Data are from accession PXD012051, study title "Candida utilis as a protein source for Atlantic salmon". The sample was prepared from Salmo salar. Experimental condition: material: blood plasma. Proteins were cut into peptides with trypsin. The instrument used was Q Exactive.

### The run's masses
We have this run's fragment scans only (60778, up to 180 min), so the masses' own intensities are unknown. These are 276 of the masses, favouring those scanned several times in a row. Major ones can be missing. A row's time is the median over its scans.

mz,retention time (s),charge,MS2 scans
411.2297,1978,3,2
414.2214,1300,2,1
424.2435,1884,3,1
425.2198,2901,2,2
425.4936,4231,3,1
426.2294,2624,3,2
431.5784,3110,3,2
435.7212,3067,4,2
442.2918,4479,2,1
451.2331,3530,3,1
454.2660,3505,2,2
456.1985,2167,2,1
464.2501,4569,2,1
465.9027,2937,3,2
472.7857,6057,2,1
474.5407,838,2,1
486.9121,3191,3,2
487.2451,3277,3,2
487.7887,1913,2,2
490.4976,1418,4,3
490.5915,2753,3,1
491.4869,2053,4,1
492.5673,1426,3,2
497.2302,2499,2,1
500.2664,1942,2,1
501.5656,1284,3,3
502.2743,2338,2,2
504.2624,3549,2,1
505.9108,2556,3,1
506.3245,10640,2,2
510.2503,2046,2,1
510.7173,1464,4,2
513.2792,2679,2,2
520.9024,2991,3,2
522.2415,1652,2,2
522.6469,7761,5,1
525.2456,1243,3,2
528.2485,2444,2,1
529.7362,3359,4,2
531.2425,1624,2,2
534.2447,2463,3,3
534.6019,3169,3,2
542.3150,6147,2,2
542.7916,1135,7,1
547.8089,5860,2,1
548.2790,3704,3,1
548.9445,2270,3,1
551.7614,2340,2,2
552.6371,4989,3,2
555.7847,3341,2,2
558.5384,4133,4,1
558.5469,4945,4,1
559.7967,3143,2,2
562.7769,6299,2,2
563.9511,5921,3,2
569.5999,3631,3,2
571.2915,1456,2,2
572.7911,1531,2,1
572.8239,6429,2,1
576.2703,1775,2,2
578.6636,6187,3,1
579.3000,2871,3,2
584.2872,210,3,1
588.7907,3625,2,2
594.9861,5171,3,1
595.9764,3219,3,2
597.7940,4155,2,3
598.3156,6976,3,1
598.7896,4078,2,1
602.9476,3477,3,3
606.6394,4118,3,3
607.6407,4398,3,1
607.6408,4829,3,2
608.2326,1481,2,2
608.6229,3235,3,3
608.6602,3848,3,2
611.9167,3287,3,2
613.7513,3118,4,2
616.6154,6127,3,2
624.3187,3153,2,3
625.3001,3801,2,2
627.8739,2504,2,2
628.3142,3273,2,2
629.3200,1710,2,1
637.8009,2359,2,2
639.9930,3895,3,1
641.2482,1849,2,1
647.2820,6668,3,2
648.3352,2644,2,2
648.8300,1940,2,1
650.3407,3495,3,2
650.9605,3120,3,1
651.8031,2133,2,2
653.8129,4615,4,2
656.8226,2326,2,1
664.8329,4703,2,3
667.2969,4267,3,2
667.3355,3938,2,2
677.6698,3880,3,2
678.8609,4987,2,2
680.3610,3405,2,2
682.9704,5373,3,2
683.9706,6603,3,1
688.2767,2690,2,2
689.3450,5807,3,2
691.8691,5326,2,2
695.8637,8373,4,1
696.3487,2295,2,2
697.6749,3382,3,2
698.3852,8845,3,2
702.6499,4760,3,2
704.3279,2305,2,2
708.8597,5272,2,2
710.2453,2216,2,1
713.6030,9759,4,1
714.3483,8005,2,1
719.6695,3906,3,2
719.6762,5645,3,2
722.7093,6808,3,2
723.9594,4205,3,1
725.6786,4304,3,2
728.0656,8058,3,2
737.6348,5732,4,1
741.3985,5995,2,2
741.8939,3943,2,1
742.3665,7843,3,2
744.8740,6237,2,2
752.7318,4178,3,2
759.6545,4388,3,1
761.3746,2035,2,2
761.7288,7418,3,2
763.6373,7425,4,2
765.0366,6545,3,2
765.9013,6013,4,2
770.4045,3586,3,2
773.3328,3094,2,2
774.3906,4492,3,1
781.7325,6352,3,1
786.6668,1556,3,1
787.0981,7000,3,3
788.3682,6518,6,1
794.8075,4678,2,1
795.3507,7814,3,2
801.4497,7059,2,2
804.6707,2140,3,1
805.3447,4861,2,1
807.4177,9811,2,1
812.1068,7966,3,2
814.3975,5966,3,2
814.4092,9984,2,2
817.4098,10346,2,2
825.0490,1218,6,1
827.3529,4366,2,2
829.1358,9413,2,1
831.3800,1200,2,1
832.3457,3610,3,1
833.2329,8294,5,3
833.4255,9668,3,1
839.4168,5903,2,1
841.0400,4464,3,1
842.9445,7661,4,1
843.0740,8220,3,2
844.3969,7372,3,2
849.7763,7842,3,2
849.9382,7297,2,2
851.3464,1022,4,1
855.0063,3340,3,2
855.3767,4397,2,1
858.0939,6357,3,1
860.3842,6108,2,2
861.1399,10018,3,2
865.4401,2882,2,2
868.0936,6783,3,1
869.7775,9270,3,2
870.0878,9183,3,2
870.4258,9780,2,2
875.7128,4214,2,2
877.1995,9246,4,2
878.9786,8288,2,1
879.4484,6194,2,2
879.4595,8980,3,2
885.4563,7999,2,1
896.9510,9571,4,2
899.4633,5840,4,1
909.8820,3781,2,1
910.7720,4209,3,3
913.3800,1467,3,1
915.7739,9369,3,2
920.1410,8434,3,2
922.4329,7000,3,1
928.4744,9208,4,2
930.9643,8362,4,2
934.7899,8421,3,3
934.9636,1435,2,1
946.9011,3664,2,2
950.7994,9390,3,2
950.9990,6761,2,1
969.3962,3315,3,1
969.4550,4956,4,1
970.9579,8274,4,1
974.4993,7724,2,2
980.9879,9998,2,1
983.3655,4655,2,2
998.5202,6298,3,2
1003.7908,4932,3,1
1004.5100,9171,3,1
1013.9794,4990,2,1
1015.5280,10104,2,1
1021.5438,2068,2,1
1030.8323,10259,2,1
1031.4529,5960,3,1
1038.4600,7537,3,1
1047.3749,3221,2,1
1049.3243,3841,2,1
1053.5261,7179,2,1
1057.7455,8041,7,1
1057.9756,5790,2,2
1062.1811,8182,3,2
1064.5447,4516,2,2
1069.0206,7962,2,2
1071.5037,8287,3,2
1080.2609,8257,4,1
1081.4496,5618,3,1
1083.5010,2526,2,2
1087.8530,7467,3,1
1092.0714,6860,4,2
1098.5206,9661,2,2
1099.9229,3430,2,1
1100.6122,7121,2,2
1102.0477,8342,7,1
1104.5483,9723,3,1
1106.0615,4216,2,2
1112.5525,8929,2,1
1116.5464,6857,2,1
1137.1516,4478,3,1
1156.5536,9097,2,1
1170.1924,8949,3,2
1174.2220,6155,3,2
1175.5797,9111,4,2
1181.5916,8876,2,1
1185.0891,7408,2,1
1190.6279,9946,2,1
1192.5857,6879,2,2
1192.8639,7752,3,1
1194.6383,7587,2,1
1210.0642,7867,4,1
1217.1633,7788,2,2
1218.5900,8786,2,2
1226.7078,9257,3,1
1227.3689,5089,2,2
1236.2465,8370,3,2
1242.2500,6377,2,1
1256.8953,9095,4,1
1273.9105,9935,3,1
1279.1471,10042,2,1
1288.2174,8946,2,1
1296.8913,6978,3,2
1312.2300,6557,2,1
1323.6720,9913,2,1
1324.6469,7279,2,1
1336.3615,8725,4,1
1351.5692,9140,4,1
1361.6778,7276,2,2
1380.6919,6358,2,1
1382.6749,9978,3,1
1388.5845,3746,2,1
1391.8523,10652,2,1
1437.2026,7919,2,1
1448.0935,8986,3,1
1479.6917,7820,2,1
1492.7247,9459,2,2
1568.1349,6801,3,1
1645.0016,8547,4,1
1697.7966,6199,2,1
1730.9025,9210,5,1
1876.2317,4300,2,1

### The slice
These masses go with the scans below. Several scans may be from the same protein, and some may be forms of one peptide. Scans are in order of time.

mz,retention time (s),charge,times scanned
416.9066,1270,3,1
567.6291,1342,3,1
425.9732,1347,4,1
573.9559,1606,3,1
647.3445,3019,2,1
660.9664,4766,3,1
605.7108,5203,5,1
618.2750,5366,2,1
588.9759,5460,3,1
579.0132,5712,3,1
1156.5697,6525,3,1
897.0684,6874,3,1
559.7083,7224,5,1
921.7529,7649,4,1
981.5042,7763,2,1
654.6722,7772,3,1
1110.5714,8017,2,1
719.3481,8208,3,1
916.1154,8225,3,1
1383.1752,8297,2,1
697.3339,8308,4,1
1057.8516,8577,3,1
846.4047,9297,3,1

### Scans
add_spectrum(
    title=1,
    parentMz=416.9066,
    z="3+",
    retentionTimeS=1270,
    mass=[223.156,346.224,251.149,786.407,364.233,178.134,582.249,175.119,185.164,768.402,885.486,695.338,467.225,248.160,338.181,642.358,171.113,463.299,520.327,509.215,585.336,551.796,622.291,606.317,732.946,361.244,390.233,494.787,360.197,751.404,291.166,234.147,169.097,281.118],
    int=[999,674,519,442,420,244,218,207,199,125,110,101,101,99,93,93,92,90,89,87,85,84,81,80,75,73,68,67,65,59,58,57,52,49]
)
Best hit: HILVGSGSHTLK 99%
Source protein: Transferrin receptor protein 1 (tfr1a, A0A1S3QWQ7)
Annotation:
* 361.244 = y3
* 585.336 = y5
* 642.358 = y6
* 786.407 = y8
* 885.486 = y9
* 251.149 = b2
* 364.233 = b3
* 463.299 = b4
* 520.327 = b5
* 751.404 = b8
* 551.796 = b11²⁺
* 768.402 = y8-H2O
* 346.224 = b3-H2O
* 223.156 = a2

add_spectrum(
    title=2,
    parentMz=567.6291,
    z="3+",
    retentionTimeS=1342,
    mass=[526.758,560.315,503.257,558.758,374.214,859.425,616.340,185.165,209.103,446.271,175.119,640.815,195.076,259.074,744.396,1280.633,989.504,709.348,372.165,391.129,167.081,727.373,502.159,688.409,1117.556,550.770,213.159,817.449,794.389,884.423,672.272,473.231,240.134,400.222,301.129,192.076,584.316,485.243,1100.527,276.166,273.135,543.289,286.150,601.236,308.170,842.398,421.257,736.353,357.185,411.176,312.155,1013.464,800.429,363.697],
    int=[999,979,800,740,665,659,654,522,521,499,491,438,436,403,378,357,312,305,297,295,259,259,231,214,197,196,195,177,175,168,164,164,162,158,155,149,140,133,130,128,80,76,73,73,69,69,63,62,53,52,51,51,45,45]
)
Best hit: IVAHYQGDEKNAVTR 99%
Source protein: Complement C4 (LOC106573398, A0ABM3EVL7)
Annotation:
* 175.119 = y1
* 276.166 = y2
* 446.271 = y4
* 560.315 = y5
* 688.409 = y6
* 817.449 = y7
* 989.504 = y9
* 1117.556 = y10
* 1280.633 = y11
* 640.815 = y11²⁺
* 709.348 = y12²⁺
* 473.231 = y12³⁺
* 794.389 = y14²⁺
* 213.159 = b2
* 421.257 = b4
* 584.316 = b5
* 884.423 = b8
* 1013.464 = b9
* 543.289 = y5-NH3
* 800.429 = y7-NH3
* 400.222 = y7-H2O²⁺
* 1100.527 = y10-NH3
* 550.770 = y10-NH3²⁺
* 736.353 = y13-NH3²⁺
* 185.165 = a2
* 209.103 = int. AH
* 273.135 = int. HY-CO
* 301.129 = int. HY
* 308.170 = int. VAH
* 372.165 = int. AHY
Probable second peptide in the scan: QM[Oxidation]DQLEAQR, 2+, precursor 567.76. Ions: y3 374.214, b3 391.129, y4 503.257, y5 616.340, y6 744.396, y7 859.425

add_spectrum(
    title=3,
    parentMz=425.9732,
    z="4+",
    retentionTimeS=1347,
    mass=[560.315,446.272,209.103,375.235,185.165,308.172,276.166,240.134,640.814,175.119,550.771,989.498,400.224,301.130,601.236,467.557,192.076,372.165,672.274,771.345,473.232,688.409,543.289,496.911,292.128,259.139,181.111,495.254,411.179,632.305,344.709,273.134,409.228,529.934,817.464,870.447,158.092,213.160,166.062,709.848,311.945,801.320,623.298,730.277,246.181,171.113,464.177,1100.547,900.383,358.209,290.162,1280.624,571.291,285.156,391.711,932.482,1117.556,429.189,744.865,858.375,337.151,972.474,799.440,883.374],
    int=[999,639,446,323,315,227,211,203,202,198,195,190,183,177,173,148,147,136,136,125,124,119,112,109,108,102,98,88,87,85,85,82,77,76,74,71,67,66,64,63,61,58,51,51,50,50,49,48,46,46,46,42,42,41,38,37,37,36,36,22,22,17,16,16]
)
Same neutral mass as scan 2, at another charge and at about the same time. Recurring here: that scan's y4, y5, y6, y9, y10, y11, y11²⁺ and y12³⁺.
Best hit: IVAHYQGDEKNAVTR 99%
Source protein: Complement C4 (LOC106573398, A0ABM3EVL7)
Annotation:
* 175.119 = y1
* 276.166 = y2
* 375.235 = y3
* 446.272 = y4
* 560.315 = y5
* 688.409 = y6
* 344.709 = y6²⁺
* 409.228 = y7²⁺
* 932.482 = y8
* 989.498 = y9
* 495.254 = y9²⁺
* 1117.556 = y10
* 1280.624 = y11
* 640.814 = y11²⁺
* 473.232 = y12³⁺
* 744.865 = y13²⁺
* 496.911 = y13³⁺
* 529.934 = y14³⁺
* 213.160 = b2
* 571.291 = b10²⁺
* 158.092 = y1-NH3
* 259.139 = y2-NH3
* 358.209 = y3-NH3
* 543.289 = y5-NH3
* 799.440 = y7-H2O
* 400.224 = y7-H2O²⁺
* 972.474 = y9-NH3
* 550.771 = y10-NH3²⁺
* 632.305 = y11-NH3²⁺
* 185.165 = a2
* 171.113 = int. VA
* 209.103 = int. AH
* 273.134 = int. HY-CO
* 285.156 = int. NAV
* 292.128 = int. YQ
* 301.130 = int. HY
* 308.172 = int. VAH
* 372.165 = int. AHY
* 429.189 = int. HYQ
* 464.177 = int. YQGD

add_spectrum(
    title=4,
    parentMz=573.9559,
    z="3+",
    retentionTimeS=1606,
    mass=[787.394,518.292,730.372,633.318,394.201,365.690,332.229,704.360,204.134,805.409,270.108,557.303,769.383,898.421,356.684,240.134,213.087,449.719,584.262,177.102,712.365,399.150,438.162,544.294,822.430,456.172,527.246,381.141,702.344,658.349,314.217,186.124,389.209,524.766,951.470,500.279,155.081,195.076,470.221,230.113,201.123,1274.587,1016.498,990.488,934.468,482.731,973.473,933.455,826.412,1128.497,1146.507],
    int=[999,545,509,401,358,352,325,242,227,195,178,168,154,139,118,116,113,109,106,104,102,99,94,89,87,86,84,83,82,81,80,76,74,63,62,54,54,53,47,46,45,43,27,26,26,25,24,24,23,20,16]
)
Best hit: FGLKEETQGPDGEKGK 99%
Source protein: Complement C4 (LOC106573398, A0ABM3EVL7)
Annotation:
* 204.134 = y2
* 332.229 = y3
* 518.292 = y5
* 633.318 = y6
* 730.372 = y7
* 365.690 = y7²⁺
* 787.394 = y8
* 394.201 = y8²⁺
* 1016.498 = y10
* 1274.587 = y12
* 704.360 = b6
* 805.409 = b7
* 990.488 = b9
* 186.124 = y2-H2O
* 314.217 = y3-H2O
* 500.279 = y5-H2O
* 712.365 = y7-H2O
* 356.684 = y7-H2O²⁺
* 769.383 = y8-H2O
* 898.421 = y9-NH3
* 449.719 = y9-NH3²⁺
* 557.303 = b5-H2O
* 177.102 = a2
* 155.081 = int. GP
* 213.087 = int. PD
* 230.113 = int. TQ
* 270.108 = int. GPD
* 399.150 = int. PDGE
* 527.246 = int. PDGEK
* 584.262 = int. PDGEKG

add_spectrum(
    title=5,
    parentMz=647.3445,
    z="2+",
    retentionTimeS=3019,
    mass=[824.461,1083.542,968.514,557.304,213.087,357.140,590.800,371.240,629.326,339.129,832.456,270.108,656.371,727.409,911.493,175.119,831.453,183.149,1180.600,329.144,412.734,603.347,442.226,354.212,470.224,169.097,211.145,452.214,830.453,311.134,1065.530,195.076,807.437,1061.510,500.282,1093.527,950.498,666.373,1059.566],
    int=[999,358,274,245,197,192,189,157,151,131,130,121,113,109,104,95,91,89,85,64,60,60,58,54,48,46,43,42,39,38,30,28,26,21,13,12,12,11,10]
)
Best hit: LPN[Deamidated]GSPAVGEPVR 99%
Source protein: Complement C4 (LOC106573398, A0ABM3EVL7)
Annotation:
* 175.119 = y1
* 371.240 = y3
* 500.282 = y4
* 557.304 = y5
* 656.371 = y6
* 727.409 = y7
* 824.461 = y8
* 412.734 = y8²⁺
* 911.493 = y9
* 968.514 = y10
* 1083.542 = y11
* 1180.600 = y12
* 590.800 = y12²⁺
* 211.145 = b2
* 470.224 = b5
* 354.212 = y3-NH3
* 807.437 = y8-NH3
* 950.498 = y10-H2O
* 1065.530 = y11-H2O
* 452.214 = b5-H2O
* 183.149 = a2
* 442.226 = a5
* 169.097 = int. PA
* 213.087 = int. PN[Deamidated]
* 270.108 = int. PN[Deamidated]G
* 357.140 = int. PN[Deamidated]GS

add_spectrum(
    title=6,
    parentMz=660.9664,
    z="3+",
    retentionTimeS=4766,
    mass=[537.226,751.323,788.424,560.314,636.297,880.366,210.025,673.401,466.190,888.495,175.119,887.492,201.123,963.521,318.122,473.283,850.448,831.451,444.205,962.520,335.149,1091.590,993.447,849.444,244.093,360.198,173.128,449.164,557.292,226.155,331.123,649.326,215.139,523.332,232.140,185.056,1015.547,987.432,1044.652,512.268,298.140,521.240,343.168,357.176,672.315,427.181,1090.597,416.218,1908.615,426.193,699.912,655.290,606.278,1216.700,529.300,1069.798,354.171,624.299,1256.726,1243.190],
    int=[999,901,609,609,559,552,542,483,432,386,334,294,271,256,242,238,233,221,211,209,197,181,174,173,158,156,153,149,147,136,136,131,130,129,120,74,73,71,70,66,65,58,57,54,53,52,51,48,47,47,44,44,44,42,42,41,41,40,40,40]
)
Best hit: LSNEIDNSNLEDVAMC[Carbamidomethyl]R picked at isotope +1 99%
Source protein: Transferrin receptor protein 1 (tfr1a, A0A1S3QWQ7)
Annotation:
* 175.119 = y1
* 335.149 = y2
* 466.190 = y3
* 537.226 = y4
* 636.297 = y5
* 751.323 = y6
* 880.366 = y7
* 993.447 = y8
* 201.123 = b2
* 444.205 = b4
* 557.292 = b5
* 672.315 = b6
* 987.432 = b9
* 318.122 = y2-NH3
* 449.164 = y3-NH3
* 298.140 = b3-NH3
* 426.193 = b4-H2O
* 427.181 = b4-NH3
* 655.290 = b6-NH3
* 173.128 = a2
* 529.300 = a5
* 244.093 = int. NE
* 331.123 = int. SNE
* 357.176 = int. NEI

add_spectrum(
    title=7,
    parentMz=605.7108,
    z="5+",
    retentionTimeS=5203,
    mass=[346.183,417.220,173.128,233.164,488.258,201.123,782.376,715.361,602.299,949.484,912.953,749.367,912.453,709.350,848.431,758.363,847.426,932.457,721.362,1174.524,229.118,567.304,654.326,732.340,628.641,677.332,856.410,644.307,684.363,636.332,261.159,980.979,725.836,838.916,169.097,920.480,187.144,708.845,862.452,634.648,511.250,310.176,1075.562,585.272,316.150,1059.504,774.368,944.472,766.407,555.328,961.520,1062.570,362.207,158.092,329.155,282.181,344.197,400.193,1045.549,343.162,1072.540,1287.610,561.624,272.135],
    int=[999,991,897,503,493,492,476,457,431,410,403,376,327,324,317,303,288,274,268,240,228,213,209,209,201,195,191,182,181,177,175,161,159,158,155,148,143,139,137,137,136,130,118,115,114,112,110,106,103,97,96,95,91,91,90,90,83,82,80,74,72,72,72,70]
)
Best hit: IFTLNHSM[Oxidation]RPHNDVFHISIFNAAGNR 80%; or IFTLNHSMRPHNDVFH[Oxidation]ISIFNAAGNR 10%
Source protein: Complement C4 (LOC106573398, A0ABM3EVL7)
Annotation, taking the likeliest candidate:
* 346.183 = y3
* 417.220 = y4
* 488.258 = y5
* 602.299 = y6
* 749.367 = y7
* 862.452 = y8
* 949.484 = y9
* 1062.570 = y10
* 261.159 = b2
* 362.207 = b3
* 158.092 = y1-NH3
* 272.135 = y2-NH3
* 329.155 = y3-NH3
* 400.193 = y4-NH3
* 585.272 = y6-NH3
* 732.340 = y7-NH3
* 932.457 = y9-NH3
* 1045.549 = y10-NH3
* 344.197 = b3-H2O
* 233.164 = a2
Probable second peptide in the scan: IPAINDLNLYEHTGLK, 3+, precursor 604.33. Ions: b3 282.181, y5 555.328, y6 684.363, y7 847.426

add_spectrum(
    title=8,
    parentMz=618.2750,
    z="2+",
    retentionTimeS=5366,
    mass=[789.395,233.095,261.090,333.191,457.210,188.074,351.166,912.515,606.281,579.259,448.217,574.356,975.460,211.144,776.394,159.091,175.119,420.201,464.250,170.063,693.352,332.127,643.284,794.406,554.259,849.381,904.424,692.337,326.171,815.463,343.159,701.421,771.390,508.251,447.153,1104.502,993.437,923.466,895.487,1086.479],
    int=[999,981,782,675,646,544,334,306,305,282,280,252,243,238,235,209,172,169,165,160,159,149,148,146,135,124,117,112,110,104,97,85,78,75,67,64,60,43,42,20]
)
Best hit: MEADPLMDWK 99%
Source protein: Transferrin receptor protein 1 (tfr1a, A0A1S3QWQ7)
Annotation:
* 333.191 = y2
* 448.217 = y3
* 579.259 = y4
* 692.337 = y5
* 789.395 = y6
* 904.424 = y7
* 975.460 = y8
* 1104.502 = y9
* 261.090 = b2
* 332.127 = b3
* 447.153 = b4
* 771.390 = y6-H2O
* 233.095 = a2
* 211.144 = int. PL
* 326.171 = int. DPL
* 457.210 = int. DPLM
* 159.091 = immonium W

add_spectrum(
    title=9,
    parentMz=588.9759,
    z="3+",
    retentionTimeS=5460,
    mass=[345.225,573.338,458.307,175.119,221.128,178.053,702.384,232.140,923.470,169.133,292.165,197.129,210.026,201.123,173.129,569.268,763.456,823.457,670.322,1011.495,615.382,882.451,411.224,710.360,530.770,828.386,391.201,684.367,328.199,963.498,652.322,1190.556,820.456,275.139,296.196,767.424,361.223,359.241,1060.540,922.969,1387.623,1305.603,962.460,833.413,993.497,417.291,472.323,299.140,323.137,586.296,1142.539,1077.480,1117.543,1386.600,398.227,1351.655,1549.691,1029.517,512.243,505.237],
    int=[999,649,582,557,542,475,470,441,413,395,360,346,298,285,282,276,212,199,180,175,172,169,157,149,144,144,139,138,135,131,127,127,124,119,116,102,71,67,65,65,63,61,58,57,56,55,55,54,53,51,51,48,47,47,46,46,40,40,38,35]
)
Best hit: SLSVHWLISATGSYSR picked at isotope +1 99%
Source protein: Transferrin receptor protein 1 (tfr1a, A0A1S3QWQ7)
Annotation:
* 175.119 = y1
* 512.243 = y4
* 569.268 = y5
* 670.322 = y6
* 828.386 = y8
* 201.123 = b2
* 710.360 = b6
* 823.457 = b7
* 923.470 = y9-H2O
* 173.129 = a2
* 882.451 = prec²⁺

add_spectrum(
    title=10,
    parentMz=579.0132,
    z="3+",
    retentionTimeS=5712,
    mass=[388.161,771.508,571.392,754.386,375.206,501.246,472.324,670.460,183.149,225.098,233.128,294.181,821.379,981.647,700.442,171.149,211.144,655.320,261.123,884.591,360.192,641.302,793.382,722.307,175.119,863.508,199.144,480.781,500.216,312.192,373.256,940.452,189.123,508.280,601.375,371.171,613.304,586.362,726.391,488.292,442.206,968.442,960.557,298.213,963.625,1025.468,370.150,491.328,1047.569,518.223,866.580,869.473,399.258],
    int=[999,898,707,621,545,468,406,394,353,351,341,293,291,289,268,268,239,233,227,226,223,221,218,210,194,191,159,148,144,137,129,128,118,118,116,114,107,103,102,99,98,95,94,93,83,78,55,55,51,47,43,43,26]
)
Best hit: SHYIPGVPLTVVVVVR 99%
Source protein: Complement C4 (LOC106573398, A0ABM3EVL7)
Annotation:
* 175.119 = y1
* 373.256 = y3
* 472.324 = y4
* 571.392 = y5
* 670.460 = y6
* 771.508 = y7
* 884.591 = y8
* 981.647 = y9
* 491.328 = y9²⁺
* 225.098 = b2
* 388.161 = b3
* 501.246 = b4
* 655.320 = b6
* 754.386 = b7
* 866.580 = y8-H2O
* 963.625 = y9-H2O
* 370.150 = b3-H2O
* 1047.569 = b10-H2O
* 726.391 = a7
* 171.149 = int. VV-CO
* 183.149 = int. IP-CO
* 199.144 = int. VV
* 211.144 = int. IP
* 294.181 = int. PLT-H2O
* 298.213 = int. VVV
* 312.192 = int. PLT
* 399.258 = int. TVVV

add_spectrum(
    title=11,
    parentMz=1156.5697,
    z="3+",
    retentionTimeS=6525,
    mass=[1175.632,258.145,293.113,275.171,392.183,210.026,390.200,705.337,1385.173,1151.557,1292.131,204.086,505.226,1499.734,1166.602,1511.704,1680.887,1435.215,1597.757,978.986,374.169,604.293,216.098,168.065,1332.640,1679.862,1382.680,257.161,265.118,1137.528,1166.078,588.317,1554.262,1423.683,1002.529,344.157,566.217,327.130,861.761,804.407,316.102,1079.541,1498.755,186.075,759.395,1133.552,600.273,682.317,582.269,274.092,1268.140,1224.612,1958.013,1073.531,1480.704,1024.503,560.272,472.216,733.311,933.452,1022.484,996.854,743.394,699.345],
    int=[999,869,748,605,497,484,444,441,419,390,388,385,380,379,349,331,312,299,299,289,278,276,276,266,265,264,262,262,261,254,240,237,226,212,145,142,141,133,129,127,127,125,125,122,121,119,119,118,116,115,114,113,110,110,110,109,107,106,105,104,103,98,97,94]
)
Best hit: TNQQGAVWHDFNLPNLDRDITVEVTVDDQK 99%
Source protein: Complement C4 (LOC106573398, A0ABM3EVL7)
Annotation:
* 275.171 = y2
* 390.200 = y3
* 505.226 = y4
* 604.293 = y5
* 705.337 = y6
* 804.407 = y7
* 933.452 = y8
* 1133.552 = y10
* 759.395 = y13²⁺
* 978.986 = y17²⁺
* 1166.078 = y20²⁺
* 1292.131 = y22²⁺
* 1385.173 = y23²⁺
* 1498.755 = y26²⁺
* 216.098 = b2
* 344.157 = b3
* 472.216 = b4
* 600.273 = b6
* 699.345 = b7
* 1022.484 = b9
* 1137.528 = b10
* 1511.704 = b13
* 1268.140 = b22²⁺
* 1332.640 = b23²⁺
* 257.161 = y2-H2O
* 258.145 = y2-NH3
* 1554.262 = y27-NH3²⁺
* 327.130 = b3-NH3
* 582.269 = b6-H2O
* 682.317 = b7-NH3
* 1423.683 = b25-H2O²⁺

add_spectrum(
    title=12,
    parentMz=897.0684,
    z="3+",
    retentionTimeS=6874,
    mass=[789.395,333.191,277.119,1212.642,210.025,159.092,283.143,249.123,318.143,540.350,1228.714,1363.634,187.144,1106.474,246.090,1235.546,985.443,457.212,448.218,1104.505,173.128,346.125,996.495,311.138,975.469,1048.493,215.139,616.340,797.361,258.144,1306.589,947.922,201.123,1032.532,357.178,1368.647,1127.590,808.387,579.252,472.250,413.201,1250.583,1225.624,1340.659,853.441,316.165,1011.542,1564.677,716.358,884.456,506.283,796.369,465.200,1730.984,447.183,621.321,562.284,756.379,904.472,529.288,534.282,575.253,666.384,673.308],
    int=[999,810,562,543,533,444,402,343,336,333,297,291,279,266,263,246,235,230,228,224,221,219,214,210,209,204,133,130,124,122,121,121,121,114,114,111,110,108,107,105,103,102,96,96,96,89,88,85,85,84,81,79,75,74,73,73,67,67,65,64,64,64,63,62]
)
Best hit: STFEESITEDSVKMEADPLMDWK picked at isotope +1 99%
Source protein: Transferrin receptor protein 1 (tfr1a, A0A1S3QWQ7)
Annotation:
* 333.191 = y2
* 448.218 = y3
* 579.252 = y4
* 789.395 = y6
* 975.469 = y8
* 1104.505 = y9
* 1235.546 = y10
* 1363.634 = y11
* 947.922 = y16²⁺
* 1250.583 = y21²⁺
* 465.200 = b4
* 316.165 = y2-NH3
* 673.308 = y11-H2O²⁺
* 318.143 = b3-H2O
* 447.183 = b4-H2O
* 346.125 = int. EES
* 457.212 = int. DPLM
* 159.092 = immonium W

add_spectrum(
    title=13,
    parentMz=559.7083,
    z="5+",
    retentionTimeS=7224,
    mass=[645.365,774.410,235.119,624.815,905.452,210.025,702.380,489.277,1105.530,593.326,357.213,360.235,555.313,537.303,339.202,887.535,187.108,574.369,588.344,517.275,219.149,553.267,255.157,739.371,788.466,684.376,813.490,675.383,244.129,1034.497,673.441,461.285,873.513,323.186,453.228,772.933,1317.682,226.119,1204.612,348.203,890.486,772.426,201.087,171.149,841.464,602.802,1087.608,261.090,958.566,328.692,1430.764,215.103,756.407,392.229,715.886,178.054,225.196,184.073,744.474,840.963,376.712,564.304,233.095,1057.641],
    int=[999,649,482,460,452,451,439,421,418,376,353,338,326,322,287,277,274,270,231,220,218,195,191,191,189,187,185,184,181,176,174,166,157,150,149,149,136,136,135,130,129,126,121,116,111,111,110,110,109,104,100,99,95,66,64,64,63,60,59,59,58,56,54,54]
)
Best hit: DKLPTFVDVPHLLLVAEMEGVEGRK picked at isotope +2 99%
Source protein: Complement C4 (LOC106573398, A0ABM3EVL7)
Annotation:
* 360.235 = y3
* 489.277 = y4
* 588.344 = y5
* 645.365 = y6
* 323.186 = y6²⁺
* 774.410 = y7
* 905.452 = y8
* 453.228 = y8²⁺
* 1034.497 = y9
* 1105.530 = y10
* 553.267 = y10²⁺
* 602.802 = y11²⁺
* 1317.682 = y12
* 1430.764 = y13
* 715.886 = y13²⁺
* 772.426 = y14²⁺
* 840.963 = y15²⁺
* 593.326 = y16³⁺
* 244.129 = b2
* 357.213 = b3
* 555.313 = b5
* 702.380 = b6
* 226.119 = b2-H2O
* 339.202 = b3-H2O
* 537.303 = b5-H2O
* 684.376 = b6-H2O
* 187.108 = int. VD-CO
* 201.087 = int. AE
* 215.103 = int. VD
* 233.095 = int. EM-CO
* 235.119 = int. PH
* 261.090 = int. EM
* 348.203 = int. PHL
* 461.285 = int. PHLL
* 574.369 = int. PHLLL
* 673.441 = int. PHLLLV
* 772.933 = y14²⁺+i
* 841.464 = y15²⁺+i

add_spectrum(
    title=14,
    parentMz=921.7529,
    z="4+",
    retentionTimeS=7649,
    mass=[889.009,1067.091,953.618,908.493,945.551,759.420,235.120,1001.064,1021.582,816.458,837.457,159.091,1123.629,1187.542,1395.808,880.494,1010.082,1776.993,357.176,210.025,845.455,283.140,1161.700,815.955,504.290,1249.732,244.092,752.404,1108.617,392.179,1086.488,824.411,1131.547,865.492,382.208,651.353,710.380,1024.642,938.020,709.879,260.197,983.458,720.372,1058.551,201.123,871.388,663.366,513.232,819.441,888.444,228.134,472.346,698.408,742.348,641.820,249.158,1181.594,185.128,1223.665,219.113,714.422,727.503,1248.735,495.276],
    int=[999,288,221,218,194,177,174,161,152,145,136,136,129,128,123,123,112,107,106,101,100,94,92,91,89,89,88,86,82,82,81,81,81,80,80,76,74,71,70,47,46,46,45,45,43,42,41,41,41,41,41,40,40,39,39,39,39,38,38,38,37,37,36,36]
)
Best hit: GVPHLFSVALSDNTLDQLPANVFSHAPLRDLVLK 99%
Source protein: Leucine-rich alpha-2-glycoprotein isoform X1 (LOC106571173, A0A1S3M888)
Annotation:
* 260.197 = y2
* 472.346 = y4
* 953.618 = y8
* 1024.642 = y9
* 1161.700 = y10
* 1248.735 = y11
* 1395.808 = y12
* 698.408 = y12²⁺
* 1776.993 = y16
* 889.009 = y16²⁺
* 945.551 = y17²⁺
* 1067.091 = y19²⁺
* 1123.629 = y20²⁺
* 504.290 = b5
* 651.353 = b6
* 837.457 = b8
* 908.493 = b9
* 1021.582 = b10
* 1108.617 = b11
* 880.494 = y16-NH3²⁺
* 1001.064 = y18-NH3²⁺
* 720.372 = b7-H2O
* 819.441 = b8-H2O
* 185.128 = int. AL
* 201.123 = int. LS
* 235.120 = int. PH
* 244.092 = int. DQ
* 283.140 = int. PAN
* 357.176 = int. LDQ
* 382.208 = int. PANV

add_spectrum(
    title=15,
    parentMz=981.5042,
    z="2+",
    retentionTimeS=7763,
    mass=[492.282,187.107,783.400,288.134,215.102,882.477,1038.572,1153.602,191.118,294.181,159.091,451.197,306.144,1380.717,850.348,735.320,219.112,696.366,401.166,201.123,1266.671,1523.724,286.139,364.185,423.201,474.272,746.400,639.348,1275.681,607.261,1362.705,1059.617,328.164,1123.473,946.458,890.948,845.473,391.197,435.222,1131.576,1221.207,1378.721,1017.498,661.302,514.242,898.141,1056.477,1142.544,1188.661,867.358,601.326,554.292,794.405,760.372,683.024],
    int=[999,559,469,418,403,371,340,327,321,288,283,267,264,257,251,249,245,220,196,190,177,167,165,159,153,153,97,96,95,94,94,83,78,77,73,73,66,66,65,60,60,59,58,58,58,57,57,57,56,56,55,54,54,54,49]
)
Best hit: AFSYINLDGVVSGFPTFK 99%
Source protein: Transferrin receptor protein 1 (tfr1a, A0A1S3QWQ7)
Annotation:
* 294.181 = y2
* 492.282 = y4
* 639.348 = y5
* 696.366 = y6
* 783.400 = y7
* 882.477 = y8
* 1038.572 = y10
* 1153.602 = y11
* 1266.671 = y12
* 1380.717 = y13
* 219.112 = b2
* 306.144 = b3
* 474.272 = y4-H2O
* 1362.705 = y13-H2O
* 288.134 = b3-H2O
* 451.197 = b4-H2O
* 191.118 = a2
* 187.107 = int. VS
* 286.139 = int. LDG
* 364.185 = int. SYI
* 391.197 = int. YIN

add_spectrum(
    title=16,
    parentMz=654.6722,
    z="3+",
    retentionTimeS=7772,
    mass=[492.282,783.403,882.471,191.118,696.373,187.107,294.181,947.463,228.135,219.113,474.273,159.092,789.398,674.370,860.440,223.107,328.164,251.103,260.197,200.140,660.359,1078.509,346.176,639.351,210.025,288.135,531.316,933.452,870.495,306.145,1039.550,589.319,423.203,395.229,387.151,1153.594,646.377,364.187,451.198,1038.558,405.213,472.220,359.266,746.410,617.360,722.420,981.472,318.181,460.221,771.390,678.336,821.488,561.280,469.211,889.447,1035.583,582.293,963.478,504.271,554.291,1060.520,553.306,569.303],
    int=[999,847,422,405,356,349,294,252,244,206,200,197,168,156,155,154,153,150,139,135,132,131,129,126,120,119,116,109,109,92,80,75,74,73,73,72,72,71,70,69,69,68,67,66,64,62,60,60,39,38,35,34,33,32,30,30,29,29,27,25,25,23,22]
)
The same neutral mass as scan 15, at another charge and at about the same time. Shared peaks include that scan's y2, y4, y5, y6, y7, y8, y10 and y11.
Best hit: AFSYINLDGVVSGFPTFK 99%
Source protein: Transferrin receptor protein 1 (tfr1a, A0A1S3QWQ7)
Annotation:
* 294.181 = y2
* 395.229 = y3
* 492.282 = y4
* 639.351 = y5
* 696.373 = y6
* 783.403 = y7
* 882.471 = y8
* 1038.558 = y10
* 1153.594 = y11
* 219.113 = b2
* 306.145 = b3
* 469.211 = b4
* 582.293 = b5
* 981.472 = b9
* 474.273 = y4-H2O
* 288.135 = b3-H2O
* 451.198 = b4-H2O
* 191.118 = a2
* 187.107 = int. VS
* 200.140 = int. IN-CO
* 223.107 = int. SY-CO
* 228.135 = int. IN
* 251.103 = int. SY
* 328.164 = int. FPT-H2O
* 346.176 = int. FPT
* 364.187 = int. SYI

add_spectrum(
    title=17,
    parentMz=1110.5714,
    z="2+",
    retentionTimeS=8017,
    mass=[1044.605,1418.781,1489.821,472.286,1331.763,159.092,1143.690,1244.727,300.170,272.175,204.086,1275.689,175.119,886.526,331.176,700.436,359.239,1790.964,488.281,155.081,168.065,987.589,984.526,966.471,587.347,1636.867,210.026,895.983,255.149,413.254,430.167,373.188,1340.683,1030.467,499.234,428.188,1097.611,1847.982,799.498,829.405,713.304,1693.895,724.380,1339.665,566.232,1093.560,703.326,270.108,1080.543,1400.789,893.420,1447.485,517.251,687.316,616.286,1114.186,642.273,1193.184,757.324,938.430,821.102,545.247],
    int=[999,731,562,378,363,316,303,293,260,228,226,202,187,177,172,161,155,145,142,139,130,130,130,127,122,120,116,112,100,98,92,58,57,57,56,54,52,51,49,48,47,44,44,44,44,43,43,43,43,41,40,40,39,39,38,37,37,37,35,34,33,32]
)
Best hit: DAWGPGFASSTVGTSVLVELAR 99%
Source protein: Transferrin receptor protein 1 (tfr1a, A0A1S3QWQ7)
Annotation:
* 175.119 = y1
* 359.239 = y3
* 488.281 = y4
* 587.347 = y5
* 700.436 = y6
* 799.498 = y7
* 886.526 = y8
* 987.589 = y9
* 1044.605 = y10
* 1143.690 = y11
* 1244.727 = y12
* 1331.763 = y13
* 1418.781 = y14
* 1489.821 = y15
* 1636.867 = y16
* 1693.895 = y17
* 1790.964 = y18
* 895.983 = y18²⁺
* 1847.982 = y19
* 430.167 = b4
* 1400.789 = y14-H2O
* 566.232 = b6-H2O
* 713.304 = b7-H2O
* 155.081 = int. GP
* 373.188 = int. PGFA
* 159.092 = immonium W

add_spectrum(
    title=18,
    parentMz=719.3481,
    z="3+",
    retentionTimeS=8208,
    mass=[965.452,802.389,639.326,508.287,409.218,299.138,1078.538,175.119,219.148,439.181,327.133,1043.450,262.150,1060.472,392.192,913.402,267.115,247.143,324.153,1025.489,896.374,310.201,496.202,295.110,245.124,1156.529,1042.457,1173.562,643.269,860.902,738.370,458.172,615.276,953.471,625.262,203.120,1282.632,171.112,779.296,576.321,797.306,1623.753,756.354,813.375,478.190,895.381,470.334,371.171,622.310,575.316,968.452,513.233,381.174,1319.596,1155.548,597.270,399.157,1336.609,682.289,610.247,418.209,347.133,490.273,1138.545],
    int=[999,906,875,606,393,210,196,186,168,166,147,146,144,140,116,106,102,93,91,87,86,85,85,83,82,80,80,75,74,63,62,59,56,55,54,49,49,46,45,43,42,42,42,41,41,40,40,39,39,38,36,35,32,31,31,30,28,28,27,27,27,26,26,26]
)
Best hit: VFNGP[Oxidation]PEDGFIYYMVFSR picked at isotope +2 70%; or VFNGPP[Oxidation]EDGFIYYMVFSR picked at isotope +2 20%
Source protein: Complement C4 (LOC106573398, A0ABM3EVL7)
Annotation, taking the likeliest candidate:
* 175.119 = y1
* 262.150 = y2
* 409.218 = y3
* 508.287 = y4
* 639.326 = y5
* 802.389 = y6
* 965.452 = y7
* 1078.538 = y8
* 1282.632 = y10
* 1623.753 = y13
* 247.143 = b2
* 418.209 = b4
* 245.124 = y2-NH3
* 392.192 = y3-NH3
* 490.273 = y4-H2O
* 219.148 = a2
* 267.115 = int. YM-CO
* 295.110 = int. YM
* 299.138 = int. YY-CO
* 327.133 = int. YY
* 458.172 = int. YYM

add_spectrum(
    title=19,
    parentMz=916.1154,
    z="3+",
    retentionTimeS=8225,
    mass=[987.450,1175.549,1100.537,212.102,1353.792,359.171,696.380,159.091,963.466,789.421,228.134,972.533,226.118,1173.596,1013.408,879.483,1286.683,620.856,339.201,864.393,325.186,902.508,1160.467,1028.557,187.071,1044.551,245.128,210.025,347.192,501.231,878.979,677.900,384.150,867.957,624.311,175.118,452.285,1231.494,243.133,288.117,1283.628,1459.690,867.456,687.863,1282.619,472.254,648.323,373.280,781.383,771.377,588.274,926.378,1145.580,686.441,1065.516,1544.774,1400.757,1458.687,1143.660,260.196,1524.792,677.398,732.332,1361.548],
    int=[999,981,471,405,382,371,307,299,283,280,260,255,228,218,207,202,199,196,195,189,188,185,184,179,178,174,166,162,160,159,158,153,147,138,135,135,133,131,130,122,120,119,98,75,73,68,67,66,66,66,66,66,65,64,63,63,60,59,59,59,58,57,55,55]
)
Best hit: RAED[Dehydrated]GIFTDIPFNIPDVSEMGVWR 30%; or RAE[Dehydrated]DGIFTDIPFNIPDVSEMGVWR 10%
Source protein: Complement C4 (LOC106573398, A0ABM3EVL7), if the peptide is right
Annotation, taking the likeliest candidate:
* 175.118 = y1
* 648.323 = y5
* 864.393 = y7
* 963.466 = y8
* 1175.549 = y10
* 588.274 = y10²⁺
* 624.311 = b6
* 771.377 = b7
* 987.450 = b9
* 1100.537 = b10
* 1458.687 = b13
* 325.186 = int. NIP
* 359.171 = int. PFN
* 472.254 = int. IPFN
* 159.091 = immonium W

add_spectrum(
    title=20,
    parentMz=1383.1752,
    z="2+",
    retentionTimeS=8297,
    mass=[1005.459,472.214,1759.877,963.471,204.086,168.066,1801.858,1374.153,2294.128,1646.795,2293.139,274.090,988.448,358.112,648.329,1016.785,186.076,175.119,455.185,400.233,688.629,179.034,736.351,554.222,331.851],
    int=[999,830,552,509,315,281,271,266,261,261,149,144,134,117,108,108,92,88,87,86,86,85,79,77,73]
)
Best hit: RAEDGIFTDIPFNIPDVSEMGVWR picked at isotope +1 90%
Source protein: Complement C4 (LOC106573398, A0ABM3EVL7)
Annotation:
* 175.119 = y1
* 648.329 = y5
* 963.471 = y8
* 1646.795 = y14
* 1759.877 = y15
* 2293.139 = y20
* 472.214 = b4
* 1005.459 = b9
* 1801.858 = b16
* 455.185 = b4-NH3
* 1374.153 = prec-NH3²⁺
* 2294.128 = y20+i

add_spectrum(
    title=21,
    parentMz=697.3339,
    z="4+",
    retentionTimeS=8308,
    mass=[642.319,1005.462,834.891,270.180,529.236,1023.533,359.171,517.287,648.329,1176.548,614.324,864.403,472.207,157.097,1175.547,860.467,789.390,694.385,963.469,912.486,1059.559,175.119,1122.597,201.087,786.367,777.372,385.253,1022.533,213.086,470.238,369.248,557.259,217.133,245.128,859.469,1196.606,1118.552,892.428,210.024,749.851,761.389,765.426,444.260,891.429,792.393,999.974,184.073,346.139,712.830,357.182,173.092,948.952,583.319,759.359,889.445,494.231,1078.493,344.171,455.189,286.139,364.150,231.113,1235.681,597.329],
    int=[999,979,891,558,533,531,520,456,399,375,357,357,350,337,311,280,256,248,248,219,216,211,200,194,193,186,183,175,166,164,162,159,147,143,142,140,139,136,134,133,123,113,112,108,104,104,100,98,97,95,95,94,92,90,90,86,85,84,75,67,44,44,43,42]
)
Best hit: no confident match

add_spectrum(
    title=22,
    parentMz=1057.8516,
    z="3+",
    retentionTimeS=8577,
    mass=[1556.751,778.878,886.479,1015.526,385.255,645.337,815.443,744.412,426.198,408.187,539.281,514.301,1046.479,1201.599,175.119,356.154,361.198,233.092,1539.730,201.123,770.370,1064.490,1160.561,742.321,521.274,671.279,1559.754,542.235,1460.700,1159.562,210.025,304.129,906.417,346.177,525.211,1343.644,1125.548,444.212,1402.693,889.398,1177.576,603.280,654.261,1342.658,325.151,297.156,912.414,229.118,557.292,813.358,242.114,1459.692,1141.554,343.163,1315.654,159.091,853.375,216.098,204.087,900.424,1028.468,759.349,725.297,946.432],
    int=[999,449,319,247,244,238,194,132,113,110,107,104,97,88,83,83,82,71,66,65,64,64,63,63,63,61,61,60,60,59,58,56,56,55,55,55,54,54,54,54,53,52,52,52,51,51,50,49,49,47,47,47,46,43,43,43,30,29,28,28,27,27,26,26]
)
Best hit: EVNTLSDFGTLYSAVP[Oxidation]GSNWEAAVMEPLR picked at isotope +2 99%
Source protein: Transferrin receptor protein 1 (tfr1a, A0A1S3QWQ7)
Annotation:
* 175.119 = y1
* 385.255 = y3
* 514.301 = y4
* 645.337 = y5
* 744.412 = y6
* 815.443 = y7
* 886.479 = y8
* 1015.526 = y9
* 1201.599 = y10
* 1315.654 = y11
* 1402.693 = y12
* 1459.692 = y13
* 229.118 = b2
* 343.163 = b3
* 444.212 = b4
* 557.292 = b5
* 759.349 = b7
* 906.417 = b8
* 1064.490 = b10
* 1177.576 = b11
* 325.151 = b3-H2O
* 426.198 = b4-H2O
* 539.281 = b5-H2O
* 742.321 = b7-NH3
* 889.398 = b8-NH3
* 946.432 = b9-NH3
* 1046.479 = b10-H2O
* 1159.562 = b11-H2O
* 1160.561 = b11-NH3
* 201.123 = a2
* 216.098 = int. NT
* 159.091 = immonium W
* 1460.700 = y13+i

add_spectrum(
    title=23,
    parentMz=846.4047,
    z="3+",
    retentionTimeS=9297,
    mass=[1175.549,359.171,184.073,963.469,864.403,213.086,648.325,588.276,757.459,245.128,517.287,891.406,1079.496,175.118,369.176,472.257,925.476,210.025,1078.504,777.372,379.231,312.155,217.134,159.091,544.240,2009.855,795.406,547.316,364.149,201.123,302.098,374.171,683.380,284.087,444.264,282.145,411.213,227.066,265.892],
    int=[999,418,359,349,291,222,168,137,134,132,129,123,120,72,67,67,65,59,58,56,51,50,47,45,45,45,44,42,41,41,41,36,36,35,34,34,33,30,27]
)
Best hit: EDGIFTDIPFNIPDVSEMGVWR 90%
Source protein: Complement C4 (LOC106573398, A0ABM3EVL7)
Annotation:
* 175.118 = y1
* 517.287 = y4
* 648.325 = y5
* 777.372 = y6
* 864.403 = y7
* 963.469 = y8
* 1078.504 = y9
* 1175.549 = y10
* 588.276 = y10²⁺
* 302.098 = b3
* 891.406 = b8
* 227.066 = b2-H2O
* 284.087 = b3-H2O
* 544.240 = b5-H2O
* 213.086 = int. PD
* 217.134 = int. PF-CO
* 245.128 = int. PF
* 312.155 = int. PDV
* 359.171 = int. PFN
* 364.149 = int. FTD
* 472.257 = int. IPFN
* 159.091 = immonium W

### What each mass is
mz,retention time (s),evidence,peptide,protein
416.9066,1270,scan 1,HILVGSGSHTLK,tfr1a
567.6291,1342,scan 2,IVAHYQGDEKNAVTR,Complement C4 (A0ABM3EVL7)
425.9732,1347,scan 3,IVAHYQGDEKNAVTR,Complement C4 (A0ABM3EVL7)
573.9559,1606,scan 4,FGLKEETQGPDGEKGK,Complement C4 (A0ABM3EVL7)
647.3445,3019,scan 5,LPN[Deamidated]GSPAVGEPVR,Complement C4 (A0ABM3EVL7)
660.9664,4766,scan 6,LSNEIDNSNLEDVAMC[Carbamidomethyl]R picked at isotope +1,tfr1a
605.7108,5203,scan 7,IFTLNHSM[Oxidation]RPHNDVFHISIFNAAGNR (site uncertain),Complement C4 (A0ABM3EVL7)
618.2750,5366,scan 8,MEADPLMDWK,tfr1a
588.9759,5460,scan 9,SLSVHWLISATGSYSR picked at isotope +1,tfr1a
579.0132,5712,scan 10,SHYIPGVPLTVVVVVR,Complement C4 (A0ABM3EVL7)
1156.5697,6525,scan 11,TNQQGAVWHDFNLPNLDRDITVEVTVDDQK,Complement C4 (A0ABM3EVL7)
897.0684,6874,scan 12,STFEESITEDSVKMEADPLMDWK picked at isotope +1,tfr1a
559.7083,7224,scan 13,DKLPTFVDVPHLLLVAEMEGVEGRK picked at isotope +2,Complement C4 (A0ABM3EVL7)
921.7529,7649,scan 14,GVPHLFSVALSDNTLDQLPANVFSHAPLRDLVLK,Leucine-rich alpha-2-glycoprotein isoform X1 (A0A1S3M888)
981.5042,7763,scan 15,AFSYINLDGVVSGFPTFK,tfr1a
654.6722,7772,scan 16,AFSYINLDGVVSGFPTFK,tfr1a
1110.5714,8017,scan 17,DAWGPGFASSTVGTSVLVELAR,tfr1a
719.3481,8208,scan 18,VFNGP[Oxidation]PEDGFIYYMVFSR picked at isotope +2 (site uncertain),Complement C4 (A0ABM3EVL7)
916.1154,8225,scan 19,RAED[Dehydrated]GIFTDIPFNIPDVSEMGVWR (only a guess),"Complement C4 (A0ABM3EVL7), if the peptide is right"
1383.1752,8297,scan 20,RAEDGIFTDIPFNIPDVSEMGVWR picked at isotope +1,Complement C4 (A0ABM3EVL7)
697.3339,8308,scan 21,not assigned,-
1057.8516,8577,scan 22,EVNTLSDFGTLYSAVP[Oxidation]GSNWEAAVMEPLR picked at isotope +2,tfr1a
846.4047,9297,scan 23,EDGIFTDIPFNIPDVSEMGVWR,Complement C4 (A0ABM3EVL7)

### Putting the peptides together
- Scans 1, 6, 8, 9, 12, 15, 16, 17 and 22: 8 peptides of Transferrin receptor protein 1 (tfr1a, A0A1S3QWQ7). These scans cover residues 111-133, 408-429, 476-493, 510-538, 647-662, 667-683 and 710-721 of its 771 residues.
- Scans 2, 3, 4, 5, 7, 10, 11, 13, 18, 20 and 23: 10 peptides of Complement C4 (LOC106573398, A0ABM3EVL7). These scans cover residues 90-114, 146-171, 178-216, 268-283, 369-397, 412-441 and 478-495 of its 1724 residues. Scan 19 may belong here too.